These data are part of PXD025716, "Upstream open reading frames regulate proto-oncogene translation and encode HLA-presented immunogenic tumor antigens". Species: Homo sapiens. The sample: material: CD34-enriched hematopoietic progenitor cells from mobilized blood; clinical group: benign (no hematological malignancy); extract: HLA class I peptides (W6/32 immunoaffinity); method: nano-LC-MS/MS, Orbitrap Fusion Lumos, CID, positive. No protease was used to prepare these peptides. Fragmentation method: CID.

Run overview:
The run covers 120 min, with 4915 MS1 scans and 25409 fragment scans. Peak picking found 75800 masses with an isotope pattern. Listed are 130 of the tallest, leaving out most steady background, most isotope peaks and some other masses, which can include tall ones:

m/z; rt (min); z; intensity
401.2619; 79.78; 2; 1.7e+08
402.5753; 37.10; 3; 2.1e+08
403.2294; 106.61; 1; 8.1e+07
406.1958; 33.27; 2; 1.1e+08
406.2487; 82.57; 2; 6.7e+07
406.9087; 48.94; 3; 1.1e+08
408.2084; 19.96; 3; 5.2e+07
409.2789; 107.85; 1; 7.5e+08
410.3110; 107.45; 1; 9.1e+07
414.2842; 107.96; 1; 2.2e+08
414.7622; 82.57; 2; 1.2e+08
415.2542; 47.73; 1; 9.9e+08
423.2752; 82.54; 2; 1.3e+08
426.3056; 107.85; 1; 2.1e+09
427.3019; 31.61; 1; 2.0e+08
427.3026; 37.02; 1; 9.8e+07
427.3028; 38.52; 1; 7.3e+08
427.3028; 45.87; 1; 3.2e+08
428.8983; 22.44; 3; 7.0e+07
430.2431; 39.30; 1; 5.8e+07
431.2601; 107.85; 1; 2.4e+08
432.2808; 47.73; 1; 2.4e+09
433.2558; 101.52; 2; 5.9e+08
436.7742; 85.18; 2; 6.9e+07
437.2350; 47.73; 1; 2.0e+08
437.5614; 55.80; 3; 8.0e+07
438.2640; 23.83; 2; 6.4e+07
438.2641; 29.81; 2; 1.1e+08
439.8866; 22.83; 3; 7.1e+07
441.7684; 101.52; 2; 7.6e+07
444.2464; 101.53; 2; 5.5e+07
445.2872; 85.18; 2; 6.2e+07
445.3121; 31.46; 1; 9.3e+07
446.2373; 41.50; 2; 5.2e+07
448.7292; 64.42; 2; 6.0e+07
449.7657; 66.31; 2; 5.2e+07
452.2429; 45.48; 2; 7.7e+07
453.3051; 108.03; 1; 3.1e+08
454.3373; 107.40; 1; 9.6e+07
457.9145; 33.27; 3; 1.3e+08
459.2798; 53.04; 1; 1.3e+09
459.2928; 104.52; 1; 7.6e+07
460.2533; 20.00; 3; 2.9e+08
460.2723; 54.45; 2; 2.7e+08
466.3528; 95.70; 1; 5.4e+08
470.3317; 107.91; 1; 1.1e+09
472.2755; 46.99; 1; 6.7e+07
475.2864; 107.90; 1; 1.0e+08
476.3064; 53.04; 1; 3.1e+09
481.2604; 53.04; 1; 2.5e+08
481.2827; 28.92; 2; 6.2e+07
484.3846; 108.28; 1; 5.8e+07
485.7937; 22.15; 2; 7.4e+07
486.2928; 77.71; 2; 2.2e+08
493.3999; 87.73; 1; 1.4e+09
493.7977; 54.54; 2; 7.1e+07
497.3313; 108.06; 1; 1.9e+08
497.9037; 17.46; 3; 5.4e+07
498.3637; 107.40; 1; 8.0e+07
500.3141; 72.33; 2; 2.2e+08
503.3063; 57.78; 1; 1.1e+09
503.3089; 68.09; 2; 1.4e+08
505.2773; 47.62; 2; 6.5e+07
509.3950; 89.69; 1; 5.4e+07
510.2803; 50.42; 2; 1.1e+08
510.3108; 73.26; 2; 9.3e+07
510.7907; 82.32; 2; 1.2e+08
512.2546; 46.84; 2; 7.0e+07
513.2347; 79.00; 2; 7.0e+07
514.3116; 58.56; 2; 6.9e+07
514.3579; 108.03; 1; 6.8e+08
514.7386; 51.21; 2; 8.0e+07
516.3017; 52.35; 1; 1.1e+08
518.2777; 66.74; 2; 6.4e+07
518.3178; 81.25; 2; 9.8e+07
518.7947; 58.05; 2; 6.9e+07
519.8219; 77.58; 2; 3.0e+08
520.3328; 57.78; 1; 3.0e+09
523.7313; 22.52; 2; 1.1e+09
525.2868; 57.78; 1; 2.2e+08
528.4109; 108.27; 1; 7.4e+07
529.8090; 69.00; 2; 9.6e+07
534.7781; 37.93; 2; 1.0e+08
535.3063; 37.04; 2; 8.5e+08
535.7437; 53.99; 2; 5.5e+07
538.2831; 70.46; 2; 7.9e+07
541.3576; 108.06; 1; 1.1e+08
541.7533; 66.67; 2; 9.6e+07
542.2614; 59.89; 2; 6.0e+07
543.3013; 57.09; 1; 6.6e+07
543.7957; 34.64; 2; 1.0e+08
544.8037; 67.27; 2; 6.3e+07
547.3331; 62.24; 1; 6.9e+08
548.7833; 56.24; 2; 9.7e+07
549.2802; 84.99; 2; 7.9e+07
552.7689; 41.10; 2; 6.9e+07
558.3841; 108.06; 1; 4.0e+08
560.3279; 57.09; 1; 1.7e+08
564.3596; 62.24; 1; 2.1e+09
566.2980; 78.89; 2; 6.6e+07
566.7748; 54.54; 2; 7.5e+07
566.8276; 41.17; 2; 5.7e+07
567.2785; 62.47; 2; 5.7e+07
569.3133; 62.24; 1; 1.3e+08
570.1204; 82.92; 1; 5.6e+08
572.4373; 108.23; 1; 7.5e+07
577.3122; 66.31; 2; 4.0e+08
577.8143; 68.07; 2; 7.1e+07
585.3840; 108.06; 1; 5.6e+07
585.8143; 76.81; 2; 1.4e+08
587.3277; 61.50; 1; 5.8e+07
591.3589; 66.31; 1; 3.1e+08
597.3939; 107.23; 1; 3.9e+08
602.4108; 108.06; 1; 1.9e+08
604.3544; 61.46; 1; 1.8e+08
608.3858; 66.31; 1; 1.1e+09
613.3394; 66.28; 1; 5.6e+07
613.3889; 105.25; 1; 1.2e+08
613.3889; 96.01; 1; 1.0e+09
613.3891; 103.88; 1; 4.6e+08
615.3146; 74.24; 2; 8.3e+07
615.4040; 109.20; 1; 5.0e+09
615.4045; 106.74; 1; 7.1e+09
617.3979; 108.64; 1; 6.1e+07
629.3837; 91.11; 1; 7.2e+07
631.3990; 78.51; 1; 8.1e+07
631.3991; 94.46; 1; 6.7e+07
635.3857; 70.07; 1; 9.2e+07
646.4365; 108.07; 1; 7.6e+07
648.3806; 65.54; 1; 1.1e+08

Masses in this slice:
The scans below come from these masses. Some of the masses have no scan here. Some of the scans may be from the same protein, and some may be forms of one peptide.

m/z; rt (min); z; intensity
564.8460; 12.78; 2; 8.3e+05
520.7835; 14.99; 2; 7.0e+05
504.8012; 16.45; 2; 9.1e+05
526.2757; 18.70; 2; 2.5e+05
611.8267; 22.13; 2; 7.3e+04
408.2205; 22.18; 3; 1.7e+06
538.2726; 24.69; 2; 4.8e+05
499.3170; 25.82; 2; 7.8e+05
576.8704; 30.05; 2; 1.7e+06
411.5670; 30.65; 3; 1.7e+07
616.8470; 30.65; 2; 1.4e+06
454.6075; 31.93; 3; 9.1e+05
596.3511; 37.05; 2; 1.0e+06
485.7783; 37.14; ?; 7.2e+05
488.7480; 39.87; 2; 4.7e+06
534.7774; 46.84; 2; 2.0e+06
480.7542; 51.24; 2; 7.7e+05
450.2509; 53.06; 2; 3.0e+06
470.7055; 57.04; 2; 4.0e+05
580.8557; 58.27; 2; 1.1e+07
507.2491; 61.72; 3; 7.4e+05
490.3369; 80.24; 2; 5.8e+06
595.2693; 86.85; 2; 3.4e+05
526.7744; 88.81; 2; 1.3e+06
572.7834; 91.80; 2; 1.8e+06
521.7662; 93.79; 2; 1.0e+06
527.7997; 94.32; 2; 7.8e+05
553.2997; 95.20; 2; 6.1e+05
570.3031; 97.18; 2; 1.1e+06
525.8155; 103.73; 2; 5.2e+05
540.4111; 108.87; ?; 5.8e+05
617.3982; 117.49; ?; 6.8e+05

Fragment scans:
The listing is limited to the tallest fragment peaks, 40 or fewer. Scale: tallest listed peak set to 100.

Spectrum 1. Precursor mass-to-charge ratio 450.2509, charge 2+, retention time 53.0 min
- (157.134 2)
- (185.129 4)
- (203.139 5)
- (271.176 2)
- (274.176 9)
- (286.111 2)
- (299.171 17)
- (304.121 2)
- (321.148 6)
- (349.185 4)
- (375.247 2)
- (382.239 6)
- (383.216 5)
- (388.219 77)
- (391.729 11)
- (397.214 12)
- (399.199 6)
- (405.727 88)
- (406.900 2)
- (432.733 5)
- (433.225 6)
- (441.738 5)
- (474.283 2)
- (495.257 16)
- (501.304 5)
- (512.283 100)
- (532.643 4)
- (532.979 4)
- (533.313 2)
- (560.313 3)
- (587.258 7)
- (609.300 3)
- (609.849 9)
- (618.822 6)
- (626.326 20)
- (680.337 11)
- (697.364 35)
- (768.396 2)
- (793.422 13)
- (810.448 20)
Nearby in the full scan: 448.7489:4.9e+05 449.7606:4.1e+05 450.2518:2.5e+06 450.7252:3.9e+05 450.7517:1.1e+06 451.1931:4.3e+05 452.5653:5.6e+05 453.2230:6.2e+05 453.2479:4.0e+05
Proposed peptides: {"GLNNINALA": "99%"}
Source protein: CUGBP Elav-like family member 2 (CELF2, O95319)
Matched peaks: 203.139 [y2 +LA] | 274.176 [y3 +A] | 388.219 [y4 +N] | 501.304 [y5 +I] | 399.199 [b4] | 512.283 [b5 +I] | 626.326 [b6 +N] | 697.364 [b7 +A] | 810.448 [b8 +L] | 185.129 [y2-18] | 495.257 [b5-17] | 609.300 [b6-17] | 680.337 [b7-17] | 793.422 [b8-17] | 441.738 [prec-17^2+] | 299.171 [internal INA]

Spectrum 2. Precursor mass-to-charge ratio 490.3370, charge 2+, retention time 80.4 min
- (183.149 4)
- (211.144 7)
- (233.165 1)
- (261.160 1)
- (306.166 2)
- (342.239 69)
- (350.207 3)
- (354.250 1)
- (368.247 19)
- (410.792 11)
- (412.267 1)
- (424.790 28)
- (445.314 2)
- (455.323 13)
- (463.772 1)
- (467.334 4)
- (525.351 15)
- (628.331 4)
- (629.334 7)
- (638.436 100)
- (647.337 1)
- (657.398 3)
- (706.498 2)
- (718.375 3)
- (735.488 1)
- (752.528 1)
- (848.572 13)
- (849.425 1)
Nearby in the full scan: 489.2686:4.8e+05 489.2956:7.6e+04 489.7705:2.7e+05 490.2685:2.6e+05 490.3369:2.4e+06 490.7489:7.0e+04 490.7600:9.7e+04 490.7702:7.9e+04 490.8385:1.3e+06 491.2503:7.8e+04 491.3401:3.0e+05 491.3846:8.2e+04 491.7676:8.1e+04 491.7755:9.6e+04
Proposed peptides: {"ARIALLPLL": "90%", "ARALLLPLL": "10%"}
Another sequence also explains some of the peaks.
Source protein: NADH dehydrogenase [ubiquinone] 1 alpha subcomplex subunit 13 (NDUFA13, Q9P0J0)
Matched peaks, taking the likeliest candidate: 342.239 [y3 +PLL] | 455.323 [y4 +L] | 752.528 [y7 +IAL] | 412.267 [b4] | 525.351 [b5 +L] | 638.436 [b6 +L] | 735.488 [b7 +P] | 368.247 [b7^2+] | 848.572 [b8 +L] | 424.790 [b8^2+] | 183.149 [internal LP-28] | 211.144 [internal LP]

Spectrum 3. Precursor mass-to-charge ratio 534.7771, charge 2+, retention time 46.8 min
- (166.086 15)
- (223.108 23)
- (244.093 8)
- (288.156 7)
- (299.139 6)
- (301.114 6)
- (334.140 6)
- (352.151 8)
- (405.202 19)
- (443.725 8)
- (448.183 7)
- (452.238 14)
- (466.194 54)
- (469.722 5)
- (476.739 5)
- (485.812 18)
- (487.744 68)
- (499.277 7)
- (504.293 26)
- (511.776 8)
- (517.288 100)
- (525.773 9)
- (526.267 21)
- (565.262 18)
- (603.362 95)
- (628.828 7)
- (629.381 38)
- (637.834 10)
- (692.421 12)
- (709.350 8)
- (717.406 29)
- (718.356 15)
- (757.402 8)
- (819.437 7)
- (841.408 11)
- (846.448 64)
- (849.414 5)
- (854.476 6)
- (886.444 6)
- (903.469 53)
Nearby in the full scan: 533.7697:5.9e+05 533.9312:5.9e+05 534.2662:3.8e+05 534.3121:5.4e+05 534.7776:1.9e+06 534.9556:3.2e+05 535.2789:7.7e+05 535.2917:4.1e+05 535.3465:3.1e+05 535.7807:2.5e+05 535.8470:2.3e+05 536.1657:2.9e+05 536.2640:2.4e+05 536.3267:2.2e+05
Proposed peptides: {"ARYLVNEGF": "99%"}
Source protein: Protein HIRA (HIRA, P54198)
Matched peaks: 166.086 [y1 +F] | 223.108 [y2 +G] | 352.151 [y3 +E] | 466.194 [y4 +N] | 565.262 [y5 +V] | 841.408 [y7 +YL] | 504.293 [b4] | 603.362 [b5 +V] | 717.406 [b6 +N] | 846.448 [b7 +E] | 903.469 [b8 +G] | 452.238 [b8^2+] | 334.140 [y3-18] | 448.183 [y4-18] | 886.444 [b8-17] | 443.725 [b8-17^2+] | 525.773 [prec-18^2+] | 526.267 [prec-17^2+] | 244.093 [internal NE] | 301.114 [internal NEG]

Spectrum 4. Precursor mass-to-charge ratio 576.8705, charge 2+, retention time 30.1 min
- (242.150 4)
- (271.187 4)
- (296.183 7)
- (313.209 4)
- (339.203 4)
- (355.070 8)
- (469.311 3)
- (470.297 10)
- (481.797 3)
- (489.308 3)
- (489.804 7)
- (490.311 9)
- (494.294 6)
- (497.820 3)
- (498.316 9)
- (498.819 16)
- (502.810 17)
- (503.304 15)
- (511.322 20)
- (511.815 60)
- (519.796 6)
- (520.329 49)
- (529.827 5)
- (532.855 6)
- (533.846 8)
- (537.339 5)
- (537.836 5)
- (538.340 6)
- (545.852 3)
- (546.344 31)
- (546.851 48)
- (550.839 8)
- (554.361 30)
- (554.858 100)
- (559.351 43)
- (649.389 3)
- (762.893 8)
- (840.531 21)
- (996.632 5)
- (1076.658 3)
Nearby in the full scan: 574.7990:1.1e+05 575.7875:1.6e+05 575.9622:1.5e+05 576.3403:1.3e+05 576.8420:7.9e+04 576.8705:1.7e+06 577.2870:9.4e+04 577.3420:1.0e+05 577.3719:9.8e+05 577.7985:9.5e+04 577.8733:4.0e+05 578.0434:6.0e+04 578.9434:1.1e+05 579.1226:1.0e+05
Proposed peptides: {"RRRLTPLQL": "99%"}
Source protein: Cell cycle and apoptosis regulator protein 2 (CCAR2, Q8N163)
Matched peaks: 470.297 [y4] | 840.531 [y7 +RLT] | 996.632 [y8 +R] | 498.819 [y8^2+] | 313.209 [b2 +RR] | 469.311 [b3 +R] | 511.322 [b8^2+] | 242.150 [y2-18] | 490.311 [y8-17^2+] | 296.183 [b2-17] | 502.810 [b8-17^2+]

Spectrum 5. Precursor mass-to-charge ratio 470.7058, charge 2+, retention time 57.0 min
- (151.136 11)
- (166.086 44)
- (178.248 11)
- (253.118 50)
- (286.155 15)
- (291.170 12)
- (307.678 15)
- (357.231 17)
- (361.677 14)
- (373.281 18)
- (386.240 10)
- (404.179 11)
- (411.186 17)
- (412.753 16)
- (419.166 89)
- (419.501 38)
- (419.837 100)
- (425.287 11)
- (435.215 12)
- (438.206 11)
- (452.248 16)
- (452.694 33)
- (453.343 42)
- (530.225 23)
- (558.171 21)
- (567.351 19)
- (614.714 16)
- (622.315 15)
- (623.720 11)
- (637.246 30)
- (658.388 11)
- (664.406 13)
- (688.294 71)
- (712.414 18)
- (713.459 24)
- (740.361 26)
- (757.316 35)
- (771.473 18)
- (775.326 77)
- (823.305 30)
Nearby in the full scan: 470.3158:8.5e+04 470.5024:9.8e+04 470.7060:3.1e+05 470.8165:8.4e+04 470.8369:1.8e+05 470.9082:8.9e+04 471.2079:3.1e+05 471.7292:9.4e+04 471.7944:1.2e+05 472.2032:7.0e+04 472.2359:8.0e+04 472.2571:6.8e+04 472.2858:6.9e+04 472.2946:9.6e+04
Proposed peptides: {"VWDESASF": "99%"}
Source protein: Extended synaptotagmin-1 (ESYT1, Q9BSJ8)
Matched peaks: 166.086 [y1 +F] | 253.118 [y2 +S] | 411.186 [y4 +SA] | 286.155 [b2 +VW] | 530.225 [b4 +DE] | 688.294 [b6 +SA] | 775.326 [b7 +S] | 637.246 [y6-18] | 757.316 [b7-18]

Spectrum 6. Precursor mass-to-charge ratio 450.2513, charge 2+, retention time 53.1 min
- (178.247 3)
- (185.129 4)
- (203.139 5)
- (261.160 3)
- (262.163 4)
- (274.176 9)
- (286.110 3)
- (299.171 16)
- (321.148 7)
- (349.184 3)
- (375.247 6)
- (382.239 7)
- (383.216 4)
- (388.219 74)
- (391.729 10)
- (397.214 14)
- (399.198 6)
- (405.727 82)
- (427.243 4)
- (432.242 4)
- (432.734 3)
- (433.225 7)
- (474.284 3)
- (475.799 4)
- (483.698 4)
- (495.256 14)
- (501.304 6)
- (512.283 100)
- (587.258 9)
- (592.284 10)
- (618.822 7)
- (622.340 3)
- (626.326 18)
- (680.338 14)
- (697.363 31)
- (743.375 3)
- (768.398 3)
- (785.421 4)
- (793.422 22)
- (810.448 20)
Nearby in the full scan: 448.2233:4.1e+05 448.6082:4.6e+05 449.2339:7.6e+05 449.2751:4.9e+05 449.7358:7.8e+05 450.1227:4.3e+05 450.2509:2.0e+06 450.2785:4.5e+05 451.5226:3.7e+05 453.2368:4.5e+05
Same precursor as scan 1 and at about the same time. The peaks in common include that scan's b5, b6, b7, b8, y2, y3, y4 and y5.
Proposed peptides: {"GLNNINALA": "99%"}
Source protein: CUGBP Elav-like family member 2 (CELF2, O95319)
Matched peaks: 203.139 [y2 +LA] | 274.176 [y3 +A] | 388.219 [y4 +N] | 501.304 [y5 +I] | 399.198 [b4] | 512.283 [b5 +I] | 626.326 [b6 +N] | 697.363 [b7 +A] | 810.448 [b8 +L] | 185.129 [y2-18] | 495.256 [b5-17] | 680.338 [b7-17] | 793.422 [b8-17] | 299.171 [internal INA]

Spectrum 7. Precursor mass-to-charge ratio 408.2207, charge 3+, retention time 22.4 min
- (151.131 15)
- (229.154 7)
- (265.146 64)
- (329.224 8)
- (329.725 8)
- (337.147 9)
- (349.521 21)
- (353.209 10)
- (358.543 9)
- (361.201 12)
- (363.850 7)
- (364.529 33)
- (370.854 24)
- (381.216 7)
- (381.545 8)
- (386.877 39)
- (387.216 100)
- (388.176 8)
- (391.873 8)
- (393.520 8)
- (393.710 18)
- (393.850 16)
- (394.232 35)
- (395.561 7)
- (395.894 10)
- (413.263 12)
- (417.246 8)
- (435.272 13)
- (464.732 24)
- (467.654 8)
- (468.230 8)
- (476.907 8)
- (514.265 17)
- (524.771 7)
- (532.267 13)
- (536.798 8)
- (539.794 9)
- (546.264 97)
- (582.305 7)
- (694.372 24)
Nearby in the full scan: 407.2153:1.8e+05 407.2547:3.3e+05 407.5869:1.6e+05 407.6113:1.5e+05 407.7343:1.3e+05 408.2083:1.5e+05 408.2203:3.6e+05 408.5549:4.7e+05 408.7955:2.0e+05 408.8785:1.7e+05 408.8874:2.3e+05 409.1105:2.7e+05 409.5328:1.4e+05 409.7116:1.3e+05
Proposed peptides: {"RRTDQMFLR": "99%"}
Source protein: Protein phosphatase 1F (PPM1F, P49593)
Matched peaks: 435.272 [y3 +FLR] | 694.372 [y5 +QM] | 265.146 [b4^2+] | 468.230 [b7^2+ +QMF] | 524.771 [b8^2+ +L]

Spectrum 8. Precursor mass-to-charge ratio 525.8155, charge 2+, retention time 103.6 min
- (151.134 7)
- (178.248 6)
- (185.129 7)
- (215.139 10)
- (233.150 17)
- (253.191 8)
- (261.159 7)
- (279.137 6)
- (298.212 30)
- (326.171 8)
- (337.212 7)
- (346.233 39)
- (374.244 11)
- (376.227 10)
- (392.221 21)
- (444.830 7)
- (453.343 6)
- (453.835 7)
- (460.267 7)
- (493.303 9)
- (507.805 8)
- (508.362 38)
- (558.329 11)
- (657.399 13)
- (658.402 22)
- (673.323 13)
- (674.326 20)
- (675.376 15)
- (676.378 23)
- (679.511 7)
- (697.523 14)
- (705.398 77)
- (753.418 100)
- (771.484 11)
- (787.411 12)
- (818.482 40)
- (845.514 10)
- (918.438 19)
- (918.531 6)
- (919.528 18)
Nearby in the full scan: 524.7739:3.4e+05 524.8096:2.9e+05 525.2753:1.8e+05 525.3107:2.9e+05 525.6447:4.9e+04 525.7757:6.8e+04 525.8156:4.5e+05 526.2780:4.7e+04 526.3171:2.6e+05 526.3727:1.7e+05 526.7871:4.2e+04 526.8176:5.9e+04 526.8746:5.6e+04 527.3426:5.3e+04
Proposed peptides: {"AIIPYFITL": "99%"}
Source protein: Potassium voltage-gated channel subfamily A member 1 (KCNA1, Q09470) (or a close relative)
Matched peaks: 233.150 [y2 +TL] | 346.233 [y3 +I] | 493.303 [y4 +F] | 753.418 [y6 +PY] | 185.129 [b2 +AI] | 298.212 [b3 +I] | 558.329 [b5 +PY] | 705.398 [b6 +F] | 818.482 [b7 +I] | 919.528 [b8 +T] | 215.139 [y2-18]
Looks chimeric with: FLLPSVIM(ox)I (2+), giving 261.159 [b2] | 279.137 [y2] | 374.244 [b3] | 392.221 [y3] | 657.399 [b6] | 675.376 [y6]

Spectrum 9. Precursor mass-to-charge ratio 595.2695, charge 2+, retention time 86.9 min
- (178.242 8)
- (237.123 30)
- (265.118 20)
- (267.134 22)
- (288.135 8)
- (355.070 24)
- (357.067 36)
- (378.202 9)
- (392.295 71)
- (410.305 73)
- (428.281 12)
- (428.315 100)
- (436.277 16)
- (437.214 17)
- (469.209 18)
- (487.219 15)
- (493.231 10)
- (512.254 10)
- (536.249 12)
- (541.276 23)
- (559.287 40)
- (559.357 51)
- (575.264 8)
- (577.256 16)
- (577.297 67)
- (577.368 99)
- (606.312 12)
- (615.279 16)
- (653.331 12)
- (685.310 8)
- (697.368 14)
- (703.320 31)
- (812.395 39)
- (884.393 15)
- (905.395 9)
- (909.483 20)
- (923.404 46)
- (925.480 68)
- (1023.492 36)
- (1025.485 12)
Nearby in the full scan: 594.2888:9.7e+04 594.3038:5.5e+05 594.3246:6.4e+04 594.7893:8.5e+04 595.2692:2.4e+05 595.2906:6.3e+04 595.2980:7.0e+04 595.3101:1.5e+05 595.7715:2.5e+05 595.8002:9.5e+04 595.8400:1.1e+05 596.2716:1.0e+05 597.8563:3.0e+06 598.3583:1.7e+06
Proposed peptides: {"TWTWQGYTF": "99%"}
Source protein: Lysophosphatidylcholine acyltransferase 2 (LPCAT2, Q7L5N7)
Matched peaks: 267.134 [y2 +TF] | 487.219 [y4 +GY] | 615.279 [y5 +Q] | 288.135 [b2 +TW] | 575.264 [b4 +TW] | 703.320 [b5 +Q] | 923.404 [b7 +GY] | 469.209 [y4-18] | 884.393 [y7-18] | 685.310 [b5-18] | 905.395 [b7-18]
Looks chimeric with: TYLDIFRDF (2+), giving 265.118 [b2] | 378.202 [b3] | 437.214 [y3] | 493.231 [b4] | 606.312 [b5] | 697.368 [y5] | 812.395 [y6] | 909.483 [b7] | 925.480 [y7]

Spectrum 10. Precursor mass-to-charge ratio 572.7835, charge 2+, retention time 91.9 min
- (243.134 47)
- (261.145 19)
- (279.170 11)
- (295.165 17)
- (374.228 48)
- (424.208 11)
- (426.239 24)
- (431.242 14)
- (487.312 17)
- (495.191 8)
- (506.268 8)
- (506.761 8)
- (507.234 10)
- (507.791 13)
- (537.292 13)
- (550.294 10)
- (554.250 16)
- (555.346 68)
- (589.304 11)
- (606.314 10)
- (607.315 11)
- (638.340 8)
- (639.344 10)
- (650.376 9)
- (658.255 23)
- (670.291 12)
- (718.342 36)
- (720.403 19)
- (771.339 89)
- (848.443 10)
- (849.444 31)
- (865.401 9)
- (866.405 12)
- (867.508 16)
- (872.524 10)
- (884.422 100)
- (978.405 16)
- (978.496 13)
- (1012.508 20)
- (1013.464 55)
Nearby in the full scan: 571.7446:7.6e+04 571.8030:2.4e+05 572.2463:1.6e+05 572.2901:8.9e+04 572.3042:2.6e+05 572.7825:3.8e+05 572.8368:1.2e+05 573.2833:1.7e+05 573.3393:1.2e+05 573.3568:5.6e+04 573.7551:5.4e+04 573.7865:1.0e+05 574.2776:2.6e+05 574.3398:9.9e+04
Proposed peptides: {"FMSEYLIEL": "99%"}
Source protein: Tudor domain-containing protein 7 (TDRD7, Q8NHU6)
Matched peaks: 261.145 [y2 +EL] | 374.228 [y3 +I] | 487.312 [y4 +L] | 650.376 [y5 +Y] | 495.191 [b4] | 658.255 [b5 +Y] | 771.339 [b6 +L] | 884.422 [b7 +I] | 1013.464 [b8 +E] | 243.134 [y2-18] | 848.443 [y7-18] | 866.405 [b7-18]

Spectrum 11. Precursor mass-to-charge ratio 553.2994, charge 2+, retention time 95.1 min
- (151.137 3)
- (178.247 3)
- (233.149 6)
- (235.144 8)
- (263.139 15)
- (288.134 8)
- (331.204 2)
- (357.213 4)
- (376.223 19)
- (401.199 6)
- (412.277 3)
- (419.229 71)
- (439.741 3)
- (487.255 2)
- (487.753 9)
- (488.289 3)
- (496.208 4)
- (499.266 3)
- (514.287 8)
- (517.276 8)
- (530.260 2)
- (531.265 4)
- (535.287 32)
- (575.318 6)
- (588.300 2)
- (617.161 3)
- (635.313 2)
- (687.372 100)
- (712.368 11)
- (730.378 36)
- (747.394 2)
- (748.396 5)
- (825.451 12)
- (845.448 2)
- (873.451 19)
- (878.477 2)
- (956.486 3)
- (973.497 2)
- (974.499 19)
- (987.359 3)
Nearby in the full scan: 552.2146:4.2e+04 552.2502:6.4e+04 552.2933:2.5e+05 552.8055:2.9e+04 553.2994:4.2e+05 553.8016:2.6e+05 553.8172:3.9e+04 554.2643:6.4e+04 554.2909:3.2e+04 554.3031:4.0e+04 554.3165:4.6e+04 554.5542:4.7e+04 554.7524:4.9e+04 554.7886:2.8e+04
Proposed peptides: {"VYLPDVWTI": "99%"}
Source protein: Cell cycle and apoptosis regulator protein 2 (CCAR2, Q8N163)
Matched peaks: 233.149 [y2 +TI] | 419.229 [y3 +W] | 730.378 [y6 +PDV] | 263.139 [b2 +VY] | 376.223 [b3 +L] | 588.300 [b5 +PD] | 687.372 [b6 +V] | 873.451 [b7 +W] | 974.499 [b8 +T] | 712.368 [y6-18] | 825.451 [y7-18] | 956.486 [b8-18] | 235.144 [a2] | 288.134 [internal WT]

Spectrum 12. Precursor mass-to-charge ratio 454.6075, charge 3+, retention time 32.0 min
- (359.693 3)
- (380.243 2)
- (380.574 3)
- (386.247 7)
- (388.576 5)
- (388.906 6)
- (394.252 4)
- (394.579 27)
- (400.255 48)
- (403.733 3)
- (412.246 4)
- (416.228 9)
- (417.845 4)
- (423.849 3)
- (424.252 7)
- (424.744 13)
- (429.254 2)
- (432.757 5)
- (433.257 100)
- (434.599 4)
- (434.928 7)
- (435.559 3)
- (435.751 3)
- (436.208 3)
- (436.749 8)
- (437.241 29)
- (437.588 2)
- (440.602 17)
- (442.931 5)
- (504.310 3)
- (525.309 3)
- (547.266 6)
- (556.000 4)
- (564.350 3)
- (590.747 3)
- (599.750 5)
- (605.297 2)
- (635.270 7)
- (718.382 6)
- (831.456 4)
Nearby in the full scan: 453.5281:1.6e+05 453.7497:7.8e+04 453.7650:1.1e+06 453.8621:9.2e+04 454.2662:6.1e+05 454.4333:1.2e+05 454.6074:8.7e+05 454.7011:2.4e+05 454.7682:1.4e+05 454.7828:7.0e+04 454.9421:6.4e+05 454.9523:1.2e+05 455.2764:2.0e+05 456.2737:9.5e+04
Proposed peptides: {"RRRLSELLRY": "60%"}
Source protein: Heat shock protein HSP 90-beta (HSP90AB1, P08238), if the peptide is right
Matched peaks: 564.350 [y4] | 525.309 [y8^2+] | 433.257 [y3-18] | 504.310 [b8-17^2+]

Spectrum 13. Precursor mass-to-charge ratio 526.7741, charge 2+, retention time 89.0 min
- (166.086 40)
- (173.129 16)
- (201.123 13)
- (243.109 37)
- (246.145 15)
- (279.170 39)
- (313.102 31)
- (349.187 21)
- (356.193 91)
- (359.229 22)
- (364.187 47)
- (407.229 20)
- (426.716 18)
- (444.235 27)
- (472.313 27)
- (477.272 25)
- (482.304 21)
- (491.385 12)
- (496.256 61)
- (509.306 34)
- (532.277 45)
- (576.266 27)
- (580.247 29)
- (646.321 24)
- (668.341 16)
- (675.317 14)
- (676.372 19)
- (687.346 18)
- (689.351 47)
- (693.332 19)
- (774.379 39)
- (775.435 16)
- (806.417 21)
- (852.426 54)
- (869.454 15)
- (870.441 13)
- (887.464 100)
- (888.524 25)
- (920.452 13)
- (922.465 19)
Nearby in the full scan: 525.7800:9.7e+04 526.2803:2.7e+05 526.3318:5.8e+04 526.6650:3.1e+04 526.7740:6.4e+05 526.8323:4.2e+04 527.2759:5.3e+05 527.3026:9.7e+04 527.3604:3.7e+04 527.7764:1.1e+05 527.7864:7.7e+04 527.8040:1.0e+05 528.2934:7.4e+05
Proposed peptides: {"SLPSFNQLF": "99%"}
Source protein: Protein phosphatase 1F (PPM1F, P49593)
Matched peaks: 166.086 [y1 +F] | 279.170 [y2 +L] | 407.229 [y3 +Q] | 668.341 [y5 +FN] | 852.426 [y7 +PS] | 201.123 [b2 +SL] | 532.277 [b5 +PSF] | 646.321 [b6 +N] | 774.379 [b7 +Q] | 887.464 [b8 +L] | 869.454 [b8-18] | 870.441 [b8-17] | 173.129 [a2] | 356.193 [internal NQL] | 687.346 [internal PSFNQL]
Looks chimeric with: SYPDLLPTF (2+), giving 364.187 [y3] | 477.272 [y4] | 576.266 [b5] | 689.351 [b6]

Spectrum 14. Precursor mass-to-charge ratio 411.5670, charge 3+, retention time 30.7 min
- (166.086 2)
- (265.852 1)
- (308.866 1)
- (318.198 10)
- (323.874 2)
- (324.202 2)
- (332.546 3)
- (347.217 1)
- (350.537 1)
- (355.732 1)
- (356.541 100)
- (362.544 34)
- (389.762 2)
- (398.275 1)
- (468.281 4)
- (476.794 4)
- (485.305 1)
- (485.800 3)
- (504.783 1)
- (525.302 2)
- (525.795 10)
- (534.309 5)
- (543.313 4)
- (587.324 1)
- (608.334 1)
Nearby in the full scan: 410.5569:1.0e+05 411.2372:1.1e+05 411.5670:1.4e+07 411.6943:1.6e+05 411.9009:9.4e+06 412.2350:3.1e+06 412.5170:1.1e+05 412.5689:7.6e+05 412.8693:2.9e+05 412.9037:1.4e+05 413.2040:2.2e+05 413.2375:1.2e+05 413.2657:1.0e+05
Proposed peptides: {"RRRLQIEDF": "90%"}
Source protein: NADH dehydrogenase [ubiquinone] 1 alpha subcomplex subunit 13 (NDUFA13, Q9P0J0)
Matched peaks: 166.086 [y1 +F] | 355.732 [b5^2+] | 476.794 [b7^2+ +IE] | 534.309 [b8^2+ +D] | 347.217 [b5-17^2+] | 468.281 [b7-17^2+] | 525.302 [b8-18^2+] | 525.795 [b8-17^2+]

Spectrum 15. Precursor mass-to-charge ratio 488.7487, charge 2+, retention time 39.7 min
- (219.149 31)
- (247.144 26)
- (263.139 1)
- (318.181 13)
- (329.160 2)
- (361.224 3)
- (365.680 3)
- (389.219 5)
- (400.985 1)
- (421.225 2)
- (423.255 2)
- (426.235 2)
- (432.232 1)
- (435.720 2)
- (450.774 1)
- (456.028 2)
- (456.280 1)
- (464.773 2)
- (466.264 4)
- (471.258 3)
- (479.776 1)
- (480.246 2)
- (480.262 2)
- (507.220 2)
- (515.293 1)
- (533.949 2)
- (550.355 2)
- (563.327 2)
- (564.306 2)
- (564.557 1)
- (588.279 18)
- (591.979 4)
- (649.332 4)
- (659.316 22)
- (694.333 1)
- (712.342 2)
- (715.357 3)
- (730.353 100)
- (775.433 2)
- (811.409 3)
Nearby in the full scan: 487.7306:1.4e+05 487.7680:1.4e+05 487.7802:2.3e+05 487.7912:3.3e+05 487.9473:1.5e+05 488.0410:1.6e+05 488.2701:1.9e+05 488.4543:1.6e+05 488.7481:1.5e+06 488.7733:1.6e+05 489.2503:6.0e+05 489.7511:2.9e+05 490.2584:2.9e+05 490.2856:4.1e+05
Proposed peptides: {"FVAAPHSTF": "99%"}
Source protein: Lysophosphatidylcholine acyltransferase 2 (LPCAT2, Q7L5N7)
Matched peaks: 588.279 [y5] | 659.316 [y6 +A] | 730.353 [y7 +A] | 365.680 [y7^2+] | 247.144 [b2 +FV] | 318.181 [b3 +A] | 389.219 [b4 +A] | 811.409 [b8] | 712.342 [y7-18] | 219.149 [a2] | 361.224 [a4]

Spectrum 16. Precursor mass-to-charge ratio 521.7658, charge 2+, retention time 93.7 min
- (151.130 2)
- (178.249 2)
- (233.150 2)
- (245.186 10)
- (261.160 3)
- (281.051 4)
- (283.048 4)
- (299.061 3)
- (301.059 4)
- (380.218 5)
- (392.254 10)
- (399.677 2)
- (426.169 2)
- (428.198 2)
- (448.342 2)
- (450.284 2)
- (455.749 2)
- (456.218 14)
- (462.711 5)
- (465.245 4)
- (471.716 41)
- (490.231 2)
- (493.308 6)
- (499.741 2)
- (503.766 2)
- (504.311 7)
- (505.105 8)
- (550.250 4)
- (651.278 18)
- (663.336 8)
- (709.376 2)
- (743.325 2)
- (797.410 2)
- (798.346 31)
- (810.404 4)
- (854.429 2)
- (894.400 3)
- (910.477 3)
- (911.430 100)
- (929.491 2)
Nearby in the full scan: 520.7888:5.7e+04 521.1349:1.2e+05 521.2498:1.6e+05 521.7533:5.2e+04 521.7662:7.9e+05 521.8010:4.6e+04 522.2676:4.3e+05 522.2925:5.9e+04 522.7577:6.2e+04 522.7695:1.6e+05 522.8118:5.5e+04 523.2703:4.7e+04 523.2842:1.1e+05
Proposed peptides: {"YPENFFLL": "90%"}
Source protein: Serine/threonine-protein phosphatase PP1-beta catalytic subunit (PPP1CB, P62140) (or a close relative)
Matched peaks: 245.186 [y2 +LL] | 392.254 [y3 +F] | 651.278 [b5] | 798.346 [b6 +F] | 911.430 [b7 +L] | 894.400 [b7-17] | 261.160 [internal FL]

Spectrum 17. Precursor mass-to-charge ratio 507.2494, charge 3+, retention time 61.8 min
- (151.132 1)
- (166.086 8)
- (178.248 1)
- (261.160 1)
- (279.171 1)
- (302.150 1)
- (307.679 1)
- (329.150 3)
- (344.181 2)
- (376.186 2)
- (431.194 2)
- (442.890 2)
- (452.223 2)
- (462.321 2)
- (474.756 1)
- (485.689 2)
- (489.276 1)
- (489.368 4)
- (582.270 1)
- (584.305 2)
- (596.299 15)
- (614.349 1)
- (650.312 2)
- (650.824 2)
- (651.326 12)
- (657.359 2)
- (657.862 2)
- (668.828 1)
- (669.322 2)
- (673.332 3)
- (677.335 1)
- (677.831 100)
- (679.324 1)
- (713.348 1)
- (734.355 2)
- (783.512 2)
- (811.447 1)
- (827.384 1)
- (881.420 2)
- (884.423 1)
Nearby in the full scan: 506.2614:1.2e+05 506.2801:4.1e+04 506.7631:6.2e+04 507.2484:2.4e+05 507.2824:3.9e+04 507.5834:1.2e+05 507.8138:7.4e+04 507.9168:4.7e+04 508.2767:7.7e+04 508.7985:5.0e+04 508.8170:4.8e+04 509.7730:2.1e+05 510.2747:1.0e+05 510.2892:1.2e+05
Proposed peptides: {"RYFDPLRNEYF": "99%"}
Source protein: Potassium voltage-gated channel subfamily A member 1 (KCNA1, Q09470) (or a close relative)
Matched peaks: 166.086 [y1 +F] | 329.150 [y2 +Y] | 582.270 [b4] | 679.324 [b5 +P] | 474.756 [b7^2+ +LR] | 596.299 [b9^2+ +NE] | 677.831 [b10^2+ +Y] | 668.828 [b10-18^2+] | 669.322 [b10-17^2+] | 651.326 [a5]

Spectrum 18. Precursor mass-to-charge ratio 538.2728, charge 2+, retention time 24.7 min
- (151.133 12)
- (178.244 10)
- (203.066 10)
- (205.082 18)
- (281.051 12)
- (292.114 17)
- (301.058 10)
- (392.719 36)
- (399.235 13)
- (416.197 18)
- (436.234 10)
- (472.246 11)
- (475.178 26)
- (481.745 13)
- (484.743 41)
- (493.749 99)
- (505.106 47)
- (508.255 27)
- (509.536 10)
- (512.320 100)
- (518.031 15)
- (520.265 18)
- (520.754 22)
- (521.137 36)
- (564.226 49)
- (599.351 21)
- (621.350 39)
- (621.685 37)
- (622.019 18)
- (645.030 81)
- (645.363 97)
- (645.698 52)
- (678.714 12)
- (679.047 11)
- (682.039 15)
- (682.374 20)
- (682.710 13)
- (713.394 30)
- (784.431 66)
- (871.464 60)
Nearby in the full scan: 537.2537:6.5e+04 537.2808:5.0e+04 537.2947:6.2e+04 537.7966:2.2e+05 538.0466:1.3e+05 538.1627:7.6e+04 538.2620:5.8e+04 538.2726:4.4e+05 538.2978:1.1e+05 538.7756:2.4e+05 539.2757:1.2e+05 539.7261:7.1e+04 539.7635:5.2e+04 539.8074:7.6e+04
Proposed peptides: {"RELISNASDA": "99%"}
Source protein: Heat shock protein HSP 90-beta (HSP90AB1, P08238) (or a close relative)
Matched peaks: 205.082 [y2 +DA] | 292.114 [y3 +S] | 564.226 [y6 +SNA] | 399.235 [b3 +REL] | 512.320 [b4 +I] | 599.351 [b5 +S] | 713.394 [b6 +N] | 784.431 [b7 +A] | 392.719 [b7^2+] | 871.464 [b8 +S] | 436.234 [b8^2+] | 493.749 [b9^2+ +D] | 484.743 [b9-18^2+] | 203.066 [internal SD]

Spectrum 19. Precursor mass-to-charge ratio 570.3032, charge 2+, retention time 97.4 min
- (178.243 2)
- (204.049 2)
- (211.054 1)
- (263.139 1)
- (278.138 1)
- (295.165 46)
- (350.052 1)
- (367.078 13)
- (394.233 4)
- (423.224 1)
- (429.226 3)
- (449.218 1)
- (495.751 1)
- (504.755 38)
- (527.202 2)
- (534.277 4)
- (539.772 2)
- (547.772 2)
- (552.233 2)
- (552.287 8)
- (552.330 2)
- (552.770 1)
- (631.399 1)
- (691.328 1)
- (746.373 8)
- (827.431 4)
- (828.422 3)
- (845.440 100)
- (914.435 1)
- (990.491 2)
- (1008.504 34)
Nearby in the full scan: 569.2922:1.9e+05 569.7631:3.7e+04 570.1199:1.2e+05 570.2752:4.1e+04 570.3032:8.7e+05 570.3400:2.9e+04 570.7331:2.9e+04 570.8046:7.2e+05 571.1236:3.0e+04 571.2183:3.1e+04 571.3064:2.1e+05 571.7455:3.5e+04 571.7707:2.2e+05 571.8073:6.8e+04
Proposed peptides: {"QLFEDLVYL": "90%"}
Source protein: Serine/threonine-protein kinase ATR (ATR, Q13535)
Matched peaks: 295.165 [y2 +YL] | 394.233 [y3 +V] | 746.373 [b6] | 845.440 [b7 +V] | 1008.504 [b8 +Y] | 827.431 [b7-18] | 828.422 [b7-17] | 990.491 [b8-18] | 263.139 [internal VY]

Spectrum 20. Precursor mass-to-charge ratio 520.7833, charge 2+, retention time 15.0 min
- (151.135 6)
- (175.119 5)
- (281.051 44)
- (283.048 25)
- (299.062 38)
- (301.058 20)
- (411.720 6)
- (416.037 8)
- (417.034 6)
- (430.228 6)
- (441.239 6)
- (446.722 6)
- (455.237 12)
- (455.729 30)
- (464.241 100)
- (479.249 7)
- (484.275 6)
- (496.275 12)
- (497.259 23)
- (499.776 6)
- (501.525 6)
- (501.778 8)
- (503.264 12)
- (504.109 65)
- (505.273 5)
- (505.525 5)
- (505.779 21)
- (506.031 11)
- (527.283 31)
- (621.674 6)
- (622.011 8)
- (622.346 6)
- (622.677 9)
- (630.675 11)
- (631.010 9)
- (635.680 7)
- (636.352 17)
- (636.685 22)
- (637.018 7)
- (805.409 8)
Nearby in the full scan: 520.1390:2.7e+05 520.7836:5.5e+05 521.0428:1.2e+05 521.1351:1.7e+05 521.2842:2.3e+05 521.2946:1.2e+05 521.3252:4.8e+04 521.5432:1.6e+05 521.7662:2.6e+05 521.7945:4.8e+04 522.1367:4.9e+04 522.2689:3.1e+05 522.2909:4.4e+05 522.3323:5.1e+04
Proposed peptides: {"RRNSPPNSL": "99%"}
Source protein: Inner nuclear membrane protein Man1 (LEMD3, Q9Y2U8)
Matched peaks: 430.228 [y4] | 527.283 [y5 +P] | 411.720 [b7^2+] | 455.237 [b8^2+ +S] | 496.275 [b4-18] | 497.259 [b4-17] | 805.409 [b7-17] | 446.722 [b8-17^2+]

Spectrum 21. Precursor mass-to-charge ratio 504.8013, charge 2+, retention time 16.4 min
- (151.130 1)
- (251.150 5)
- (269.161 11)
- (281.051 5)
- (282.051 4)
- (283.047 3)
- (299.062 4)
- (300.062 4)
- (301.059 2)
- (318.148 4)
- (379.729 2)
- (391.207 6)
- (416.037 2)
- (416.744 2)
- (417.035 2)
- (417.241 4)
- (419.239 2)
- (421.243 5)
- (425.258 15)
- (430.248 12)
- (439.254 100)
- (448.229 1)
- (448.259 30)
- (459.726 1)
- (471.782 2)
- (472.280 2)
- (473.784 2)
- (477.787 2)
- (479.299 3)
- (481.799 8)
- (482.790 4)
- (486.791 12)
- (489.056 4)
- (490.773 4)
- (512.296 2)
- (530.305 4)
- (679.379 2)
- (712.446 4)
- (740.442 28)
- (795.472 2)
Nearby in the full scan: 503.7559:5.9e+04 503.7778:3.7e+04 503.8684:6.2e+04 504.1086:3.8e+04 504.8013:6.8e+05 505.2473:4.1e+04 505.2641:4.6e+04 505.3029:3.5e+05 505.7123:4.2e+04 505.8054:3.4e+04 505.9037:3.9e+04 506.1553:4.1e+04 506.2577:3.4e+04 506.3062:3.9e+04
Proposed peptides: {"GRKSTPLHL": "99%"}
Source protein: Poly [ADP-ribose] polymerase tankyrase-1 (TNKS, O95271) (or a close relative)
Matched peaks: 269.161 [y2 +HL] | 479.299 [y4 +PL] | 795.472 [y7 +KST] | 530.305 [b5] | 740.442 [b7 +PL] | 439.254 [b8^2+ +H] | 251.150 [y2-18] | 512.296 [b5-18] | 430.248 [b8-18^2+] | 712.446 [a7]

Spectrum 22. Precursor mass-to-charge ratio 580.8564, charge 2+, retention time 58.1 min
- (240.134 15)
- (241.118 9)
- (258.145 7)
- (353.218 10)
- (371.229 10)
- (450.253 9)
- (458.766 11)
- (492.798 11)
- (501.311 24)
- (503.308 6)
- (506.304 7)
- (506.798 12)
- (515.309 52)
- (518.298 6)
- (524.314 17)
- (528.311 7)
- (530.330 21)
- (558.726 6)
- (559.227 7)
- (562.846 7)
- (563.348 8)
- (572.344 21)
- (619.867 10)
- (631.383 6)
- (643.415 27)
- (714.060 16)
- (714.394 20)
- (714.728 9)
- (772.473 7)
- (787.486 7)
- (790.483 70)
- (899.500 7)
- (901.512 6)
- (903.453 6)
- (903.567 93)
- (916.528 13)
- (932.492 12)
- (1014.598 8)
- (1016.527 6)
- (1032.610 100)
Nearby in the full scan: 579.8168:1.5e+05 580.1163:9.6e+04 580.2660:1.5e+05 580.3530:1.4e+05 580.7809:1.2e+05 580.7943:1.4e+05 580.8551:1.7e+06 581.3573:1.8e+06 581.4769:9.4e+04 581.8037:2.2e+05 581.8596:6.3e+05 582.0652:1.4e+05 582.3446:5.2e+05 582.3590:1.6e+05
Proposed peptides: {"KEIFLRELI": "99%"}
Source protein: Heat shock protein HSP 90-beta (HSP90AB1, P08238) (or a close relative)
Matched peaks: 530.330 [y4] | 643.415 [y5 +L] | 790.483 [y6 +F] | 903.567 [y7 +I] | 1032.610 [y8 +E] | 258.145 [b2 +KE] | 371.229 [b3 +I] | 518.298 [b4 +F] | 631.383 [b5 +L] | 787.486 [b6 +R] | 916.528 [b7 +E] | 458.766 [b7^2+] | 515.309 [b8^2+ +L] | 772.473 [y6-18] | 1014.598 [y8-18] | 240.134 [b2-18] | 241.118 [b2-17] | 353.218 [b3-18] | 899.500 [b7-17] | 450.253 [b7-17^2+] | 506.304 [b8-18^2+] | 506.798 [b8-17^2+] | 572.344 [prec-17^2+]

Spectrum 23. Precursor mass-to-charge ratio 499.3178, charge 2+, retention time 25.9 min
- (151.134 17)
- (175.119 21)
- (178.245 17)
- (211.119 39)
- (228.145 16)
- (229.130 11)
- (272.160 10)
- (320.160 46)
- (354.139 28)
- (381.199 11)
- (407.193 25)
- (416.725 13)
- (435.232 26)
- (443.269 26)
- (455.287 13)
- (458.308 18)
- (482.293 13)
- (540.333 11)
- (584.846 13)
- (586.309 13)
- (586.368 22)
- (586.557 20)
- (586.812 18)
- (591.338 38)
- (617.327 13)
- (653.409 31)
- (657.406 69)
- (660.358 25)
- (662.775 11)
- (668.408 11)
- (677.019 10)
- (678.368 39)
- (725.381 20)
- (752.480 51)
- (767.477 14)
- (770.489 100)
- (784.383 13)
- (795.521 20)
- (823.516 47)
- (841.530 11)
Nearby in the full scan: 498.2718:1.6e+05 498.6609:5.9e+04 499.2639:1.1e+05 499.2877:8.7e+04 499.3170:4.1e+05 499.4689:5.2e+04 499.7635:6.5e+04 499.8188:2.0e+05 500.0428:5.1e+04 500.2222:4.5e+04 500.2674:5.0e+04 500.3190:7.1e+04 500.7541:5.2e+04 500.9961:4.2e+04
Proposed peptides: {"ARIAQLVAR": "99%"}
Source protein: Tudor domain-containing protein 7 (TDRD7, Q8NHU6)
Matched peaks: 175.119 [y1 +R] | 458.308 [y4 +LVA] | 586.368 [y5 +Q] | 657.406 [y6 +A] | 770.489 [y7 +I] | 228.145 [b2 +AR] | 653.409 [b6] | 752.480 [b7 +V] | 823.516 [b8 +A] | 229.130 [y2-17] | 455.287 [y8-17^2+] | 211.119 [b2-17] | 795.521 [a8]
Looks chimeric with: SRHPLSPGF (2+), giving 320.160 [y3] | 381.199 [b3] | 407.193 [y4] | 591.338 [b5] | 617.327 [y6] | 678.368 [b6]

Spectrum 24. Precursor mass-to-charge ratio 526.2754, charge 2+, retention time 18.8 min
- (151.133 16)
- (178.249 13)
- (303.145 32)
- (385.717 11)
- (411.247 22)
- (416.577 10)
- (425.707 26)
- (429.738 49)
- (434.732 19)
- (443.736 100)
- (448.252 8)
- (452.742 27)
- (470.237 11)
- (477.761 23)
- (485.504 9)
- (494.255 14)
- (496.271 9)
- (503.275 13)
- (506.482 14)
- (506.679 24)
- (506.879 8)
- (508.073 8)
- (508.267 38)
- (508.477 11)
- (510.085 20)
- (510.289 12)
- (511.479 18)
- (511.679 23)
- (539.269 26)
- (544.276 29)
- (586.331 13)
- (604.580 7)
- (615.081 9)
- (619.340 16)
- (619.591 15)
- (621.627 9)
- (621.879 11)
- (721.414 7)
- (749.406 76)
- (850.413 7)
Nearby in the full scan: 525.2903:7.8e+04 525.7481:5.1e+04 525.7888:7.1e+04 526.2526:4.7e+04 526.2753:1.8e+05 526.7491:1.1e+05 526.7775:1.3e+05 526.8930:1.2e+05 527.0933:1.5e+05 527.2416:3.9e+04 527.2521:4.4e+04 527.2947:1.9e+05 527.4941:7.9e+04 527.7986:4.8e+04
Proposed peptides: {"GRHSTPLHF": "90%"}
Source protein: Poly [ADP-ribose] polymerase tankyrase-1 (TNKS, O95271)
Matched peaks: 303.145 [y2 +HF] | 539.269 [b5] | 749.406 [b7 +PL] | 443.736 [b8^2+ +H] | 434.732 [b8-18^2+] | 721.414 [a7]

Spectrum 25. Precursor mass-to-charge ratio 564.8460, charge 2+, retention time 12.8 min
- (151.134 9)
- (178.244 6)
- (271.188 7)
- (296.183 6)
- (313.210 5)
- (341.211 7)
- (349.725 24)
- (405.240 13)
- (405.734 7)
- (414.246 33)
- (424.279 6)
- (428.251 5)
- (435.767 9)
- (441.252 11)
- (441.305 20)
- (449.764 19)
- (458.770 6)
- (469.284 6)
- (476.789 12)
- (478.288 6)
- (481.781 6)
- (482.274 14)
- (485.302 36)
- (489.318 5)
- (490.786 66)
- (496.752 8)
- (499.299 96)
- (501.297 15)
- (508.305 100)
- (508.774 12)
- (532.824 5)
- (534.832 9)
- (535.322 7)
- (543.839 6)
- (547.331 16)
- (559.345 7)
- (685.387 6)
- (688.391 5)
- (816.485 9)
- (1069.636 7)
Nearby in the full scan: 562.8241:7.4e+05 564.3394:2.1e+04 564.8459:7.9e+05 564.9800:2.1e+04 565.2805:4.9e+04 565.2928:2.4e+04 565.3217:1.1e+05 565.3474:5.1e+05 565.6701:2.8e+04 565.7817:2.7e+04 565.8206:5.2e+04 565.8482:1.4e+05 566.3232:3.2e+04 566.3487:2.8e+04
Proposed peptides: {"RRKEKEAVL": "99%"}
Source protein: GTP-binding protein Rit1 (RIT1, Q92963)
Matched peaks: 559.345 [y5] | 688.391 [y6 +E] | 816.485 [y7 +K] | 313.210 [b2 +RR] | 441.305 [b3 +K] | 349.725 [b5^2+ +EK] | 414.246 [b6^2+ +E] | 449.764 [b7^2+ +A] | 499.299 [b8^2+ +V] | 296.183 [b2-17] | 424.279 [b3-17] | 341.211 [b5-17^2+] | 405.240 [b6-18^2+] | 405.734 [b6-17^2+] | 441.252 [b7-17^2+] | 490.786 [b8-17^2+] | 428.251 [internal KEAV]

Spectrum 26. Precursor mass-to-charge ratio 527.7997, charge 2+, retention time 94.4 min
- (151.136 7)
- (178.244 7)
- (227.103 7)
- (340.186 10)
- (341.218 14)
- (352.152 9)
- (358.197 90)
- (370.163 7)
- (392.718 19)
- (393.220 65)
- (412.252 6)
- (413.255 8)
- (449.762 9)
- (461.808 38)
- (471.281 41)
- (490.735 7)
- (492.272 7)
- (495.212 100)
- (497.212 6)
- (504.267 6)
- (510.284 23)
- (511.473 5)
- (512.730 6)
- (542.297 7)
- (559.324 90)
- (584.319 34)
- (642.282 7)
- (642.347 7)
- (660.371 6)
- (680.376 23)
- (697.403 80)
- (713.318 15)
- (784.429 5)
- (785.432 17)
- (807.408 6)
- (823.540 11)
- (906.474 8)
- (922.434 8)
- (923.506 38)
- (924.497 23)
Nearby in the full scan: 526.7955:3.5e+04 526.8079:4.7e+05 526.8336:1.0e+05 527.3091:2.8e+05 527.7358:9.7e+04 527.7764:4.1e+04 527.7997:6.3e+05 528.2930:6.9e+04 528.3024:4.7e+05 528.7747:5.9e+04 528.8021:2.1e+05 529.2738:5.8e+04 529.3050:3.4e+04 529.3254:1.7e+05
Proposed peptides: {"LLWGNLPEI": "99%"}
Source protein: Protein FAM72A (FAM72A, Q5TYM5) (or a close relative)
Matched peaks: 358.197 [y3 +PEI] | 471.281 [y4 +L] | 642.347 [y6 +GN] | 413.255 [b3 +LLW] | 584.319 [b5 +GN] | 697.403 [b6 +L] | 923.506 [b8 +PE] | 340.186 [y3-18] | 680.376 [b6-17] | 906.474 [b8-17] | 227.103 [internal PE]

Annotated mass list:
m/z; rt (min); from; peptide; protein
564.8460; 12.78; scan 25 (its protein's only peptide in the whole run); RRKEKEAVL; RIT1 (rests on one peptide)
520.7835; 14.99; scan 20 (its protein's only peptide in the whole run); RRNSPPNSL; LEMD3 (rests on one peptide)
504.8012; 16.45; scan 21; GRKSTPLHL; TNKS (or a close relative)
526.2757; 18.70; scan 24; GRHSTPLHF; TNKS
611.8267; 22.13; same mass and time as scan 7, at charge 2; RRTDQMFLR; PPM1F
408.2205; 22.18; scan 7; RRTDQMFLR; PPM1F
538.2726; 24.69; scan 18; RELISNASDA; HSP90AB1 (or a close relative)
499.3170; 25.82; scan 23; ARIAQLVAR; TDRD7
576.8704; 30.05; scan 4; RRRLTPLQL; CCAR2
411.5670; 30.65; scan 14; RRRLQIEDF; NDUFA13
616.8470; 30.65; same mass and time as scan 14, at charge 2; RRRLQIEDF; NDUFA13
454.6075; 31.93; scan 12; RRRLSELLRY (uncertain); HSP90AB1, if the peptide is right
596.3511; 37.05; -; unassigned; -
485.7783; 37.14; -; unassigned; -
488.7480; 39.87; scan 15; FVAAPHSTF; LPCAT2
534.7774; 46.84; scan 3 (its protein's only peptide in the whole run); ARYLVNEGF; HIRA (rests on one peptide)
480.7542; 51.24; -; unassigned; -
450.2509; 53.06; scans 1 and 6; GLNNINALA; CELF2
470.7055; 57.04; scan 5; VWDESASF; ESYT1
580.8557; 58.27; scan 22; KEIFLRELI; HSP90AB1 (or a close relative)
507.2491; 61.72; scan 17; RYFDPLRNEYF; KCNA1 (or a close relative)
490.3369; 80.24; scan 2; ARIALLPLL; NDUFA13
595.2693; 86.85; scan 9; TWTWQGYTF; LPCAT2
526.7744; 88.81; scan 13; SLPSFNQLF; PPM1F
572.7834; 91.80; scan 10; FMSEYLIEL; TDRD7
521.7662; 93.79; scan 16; YPENFFLL; PPP1CB (or a close relative)
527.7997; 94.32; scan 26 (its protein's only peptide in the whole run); LLWGNLPEI; FAM72A (or a close relative) (rests on one peptide)
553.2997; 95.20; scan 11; VYLPDVWTI; CCAR2
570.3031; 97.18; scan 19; QLFEDLVYL; ATR
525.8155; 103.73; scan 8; AIIPYFITL; KCNA1 (or a close relative)
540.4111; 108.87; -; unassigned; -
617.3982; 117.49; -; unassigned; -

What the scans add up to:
- Scans 2 and 14: 2 peptides of NADH dehydrogenase [ubiquinone] 1 alpha subcomplex subunit 13 (NDUFA13, Q9P0J0). These scans cover residues 57-65 and 67-75 of its 144 residues.
- Scans 4 and 11: 2 peptides of Cell cycle and apoptosis regulator protein 2 (CCAR2, Q8N163). These scans cover residues 424-432 and 893-901 of its 923 residues.
- Scans 7 and 13: 2 peptides of Protein phosphatase 1F (PPM1F, P49593). These scans cover residues 175-183 and 236-244 of its 454 residues.
- Scans 8 and 17: 2 peptides of Potassium voltage-gated channel subfamily A member 1 (KCNA1, Q09470). These scans cover residues 71-81 and 261-269 of its 495 residues. Each could also come from a close relative.
- Scans 9 and 15: 2 peptides of Lysophosphatidylcholine acyltransferase 2 (LPCAT2, Q7L5N7). These scans cover residues 141-149 and 258-266 of its 544 residues.
- Scans 10 and 23: 2 peptides of Tudor domain-containing protein 7 (TDRD7, Q8NHU6). These scans cover residues 81-89 and 1086-1094 of its 1098 residues.
- Scans 18 and 22: 2 peptides of Heat shock protein HSP 90-beta (HSP90AB1, P08238). These scans cover residues 36-50 of its 724 residues. Each could also come from a close relative. Scan 12 may belong here too.
- Scans 21 and 24: 2 peptides of Poly [ADP-ribose] polymerase tankyrase-1 (TNKS, O95271). These scans cover residues 367-375 and 682-690 of its 1327 residues. 1 of the peptides could also come from a close relative.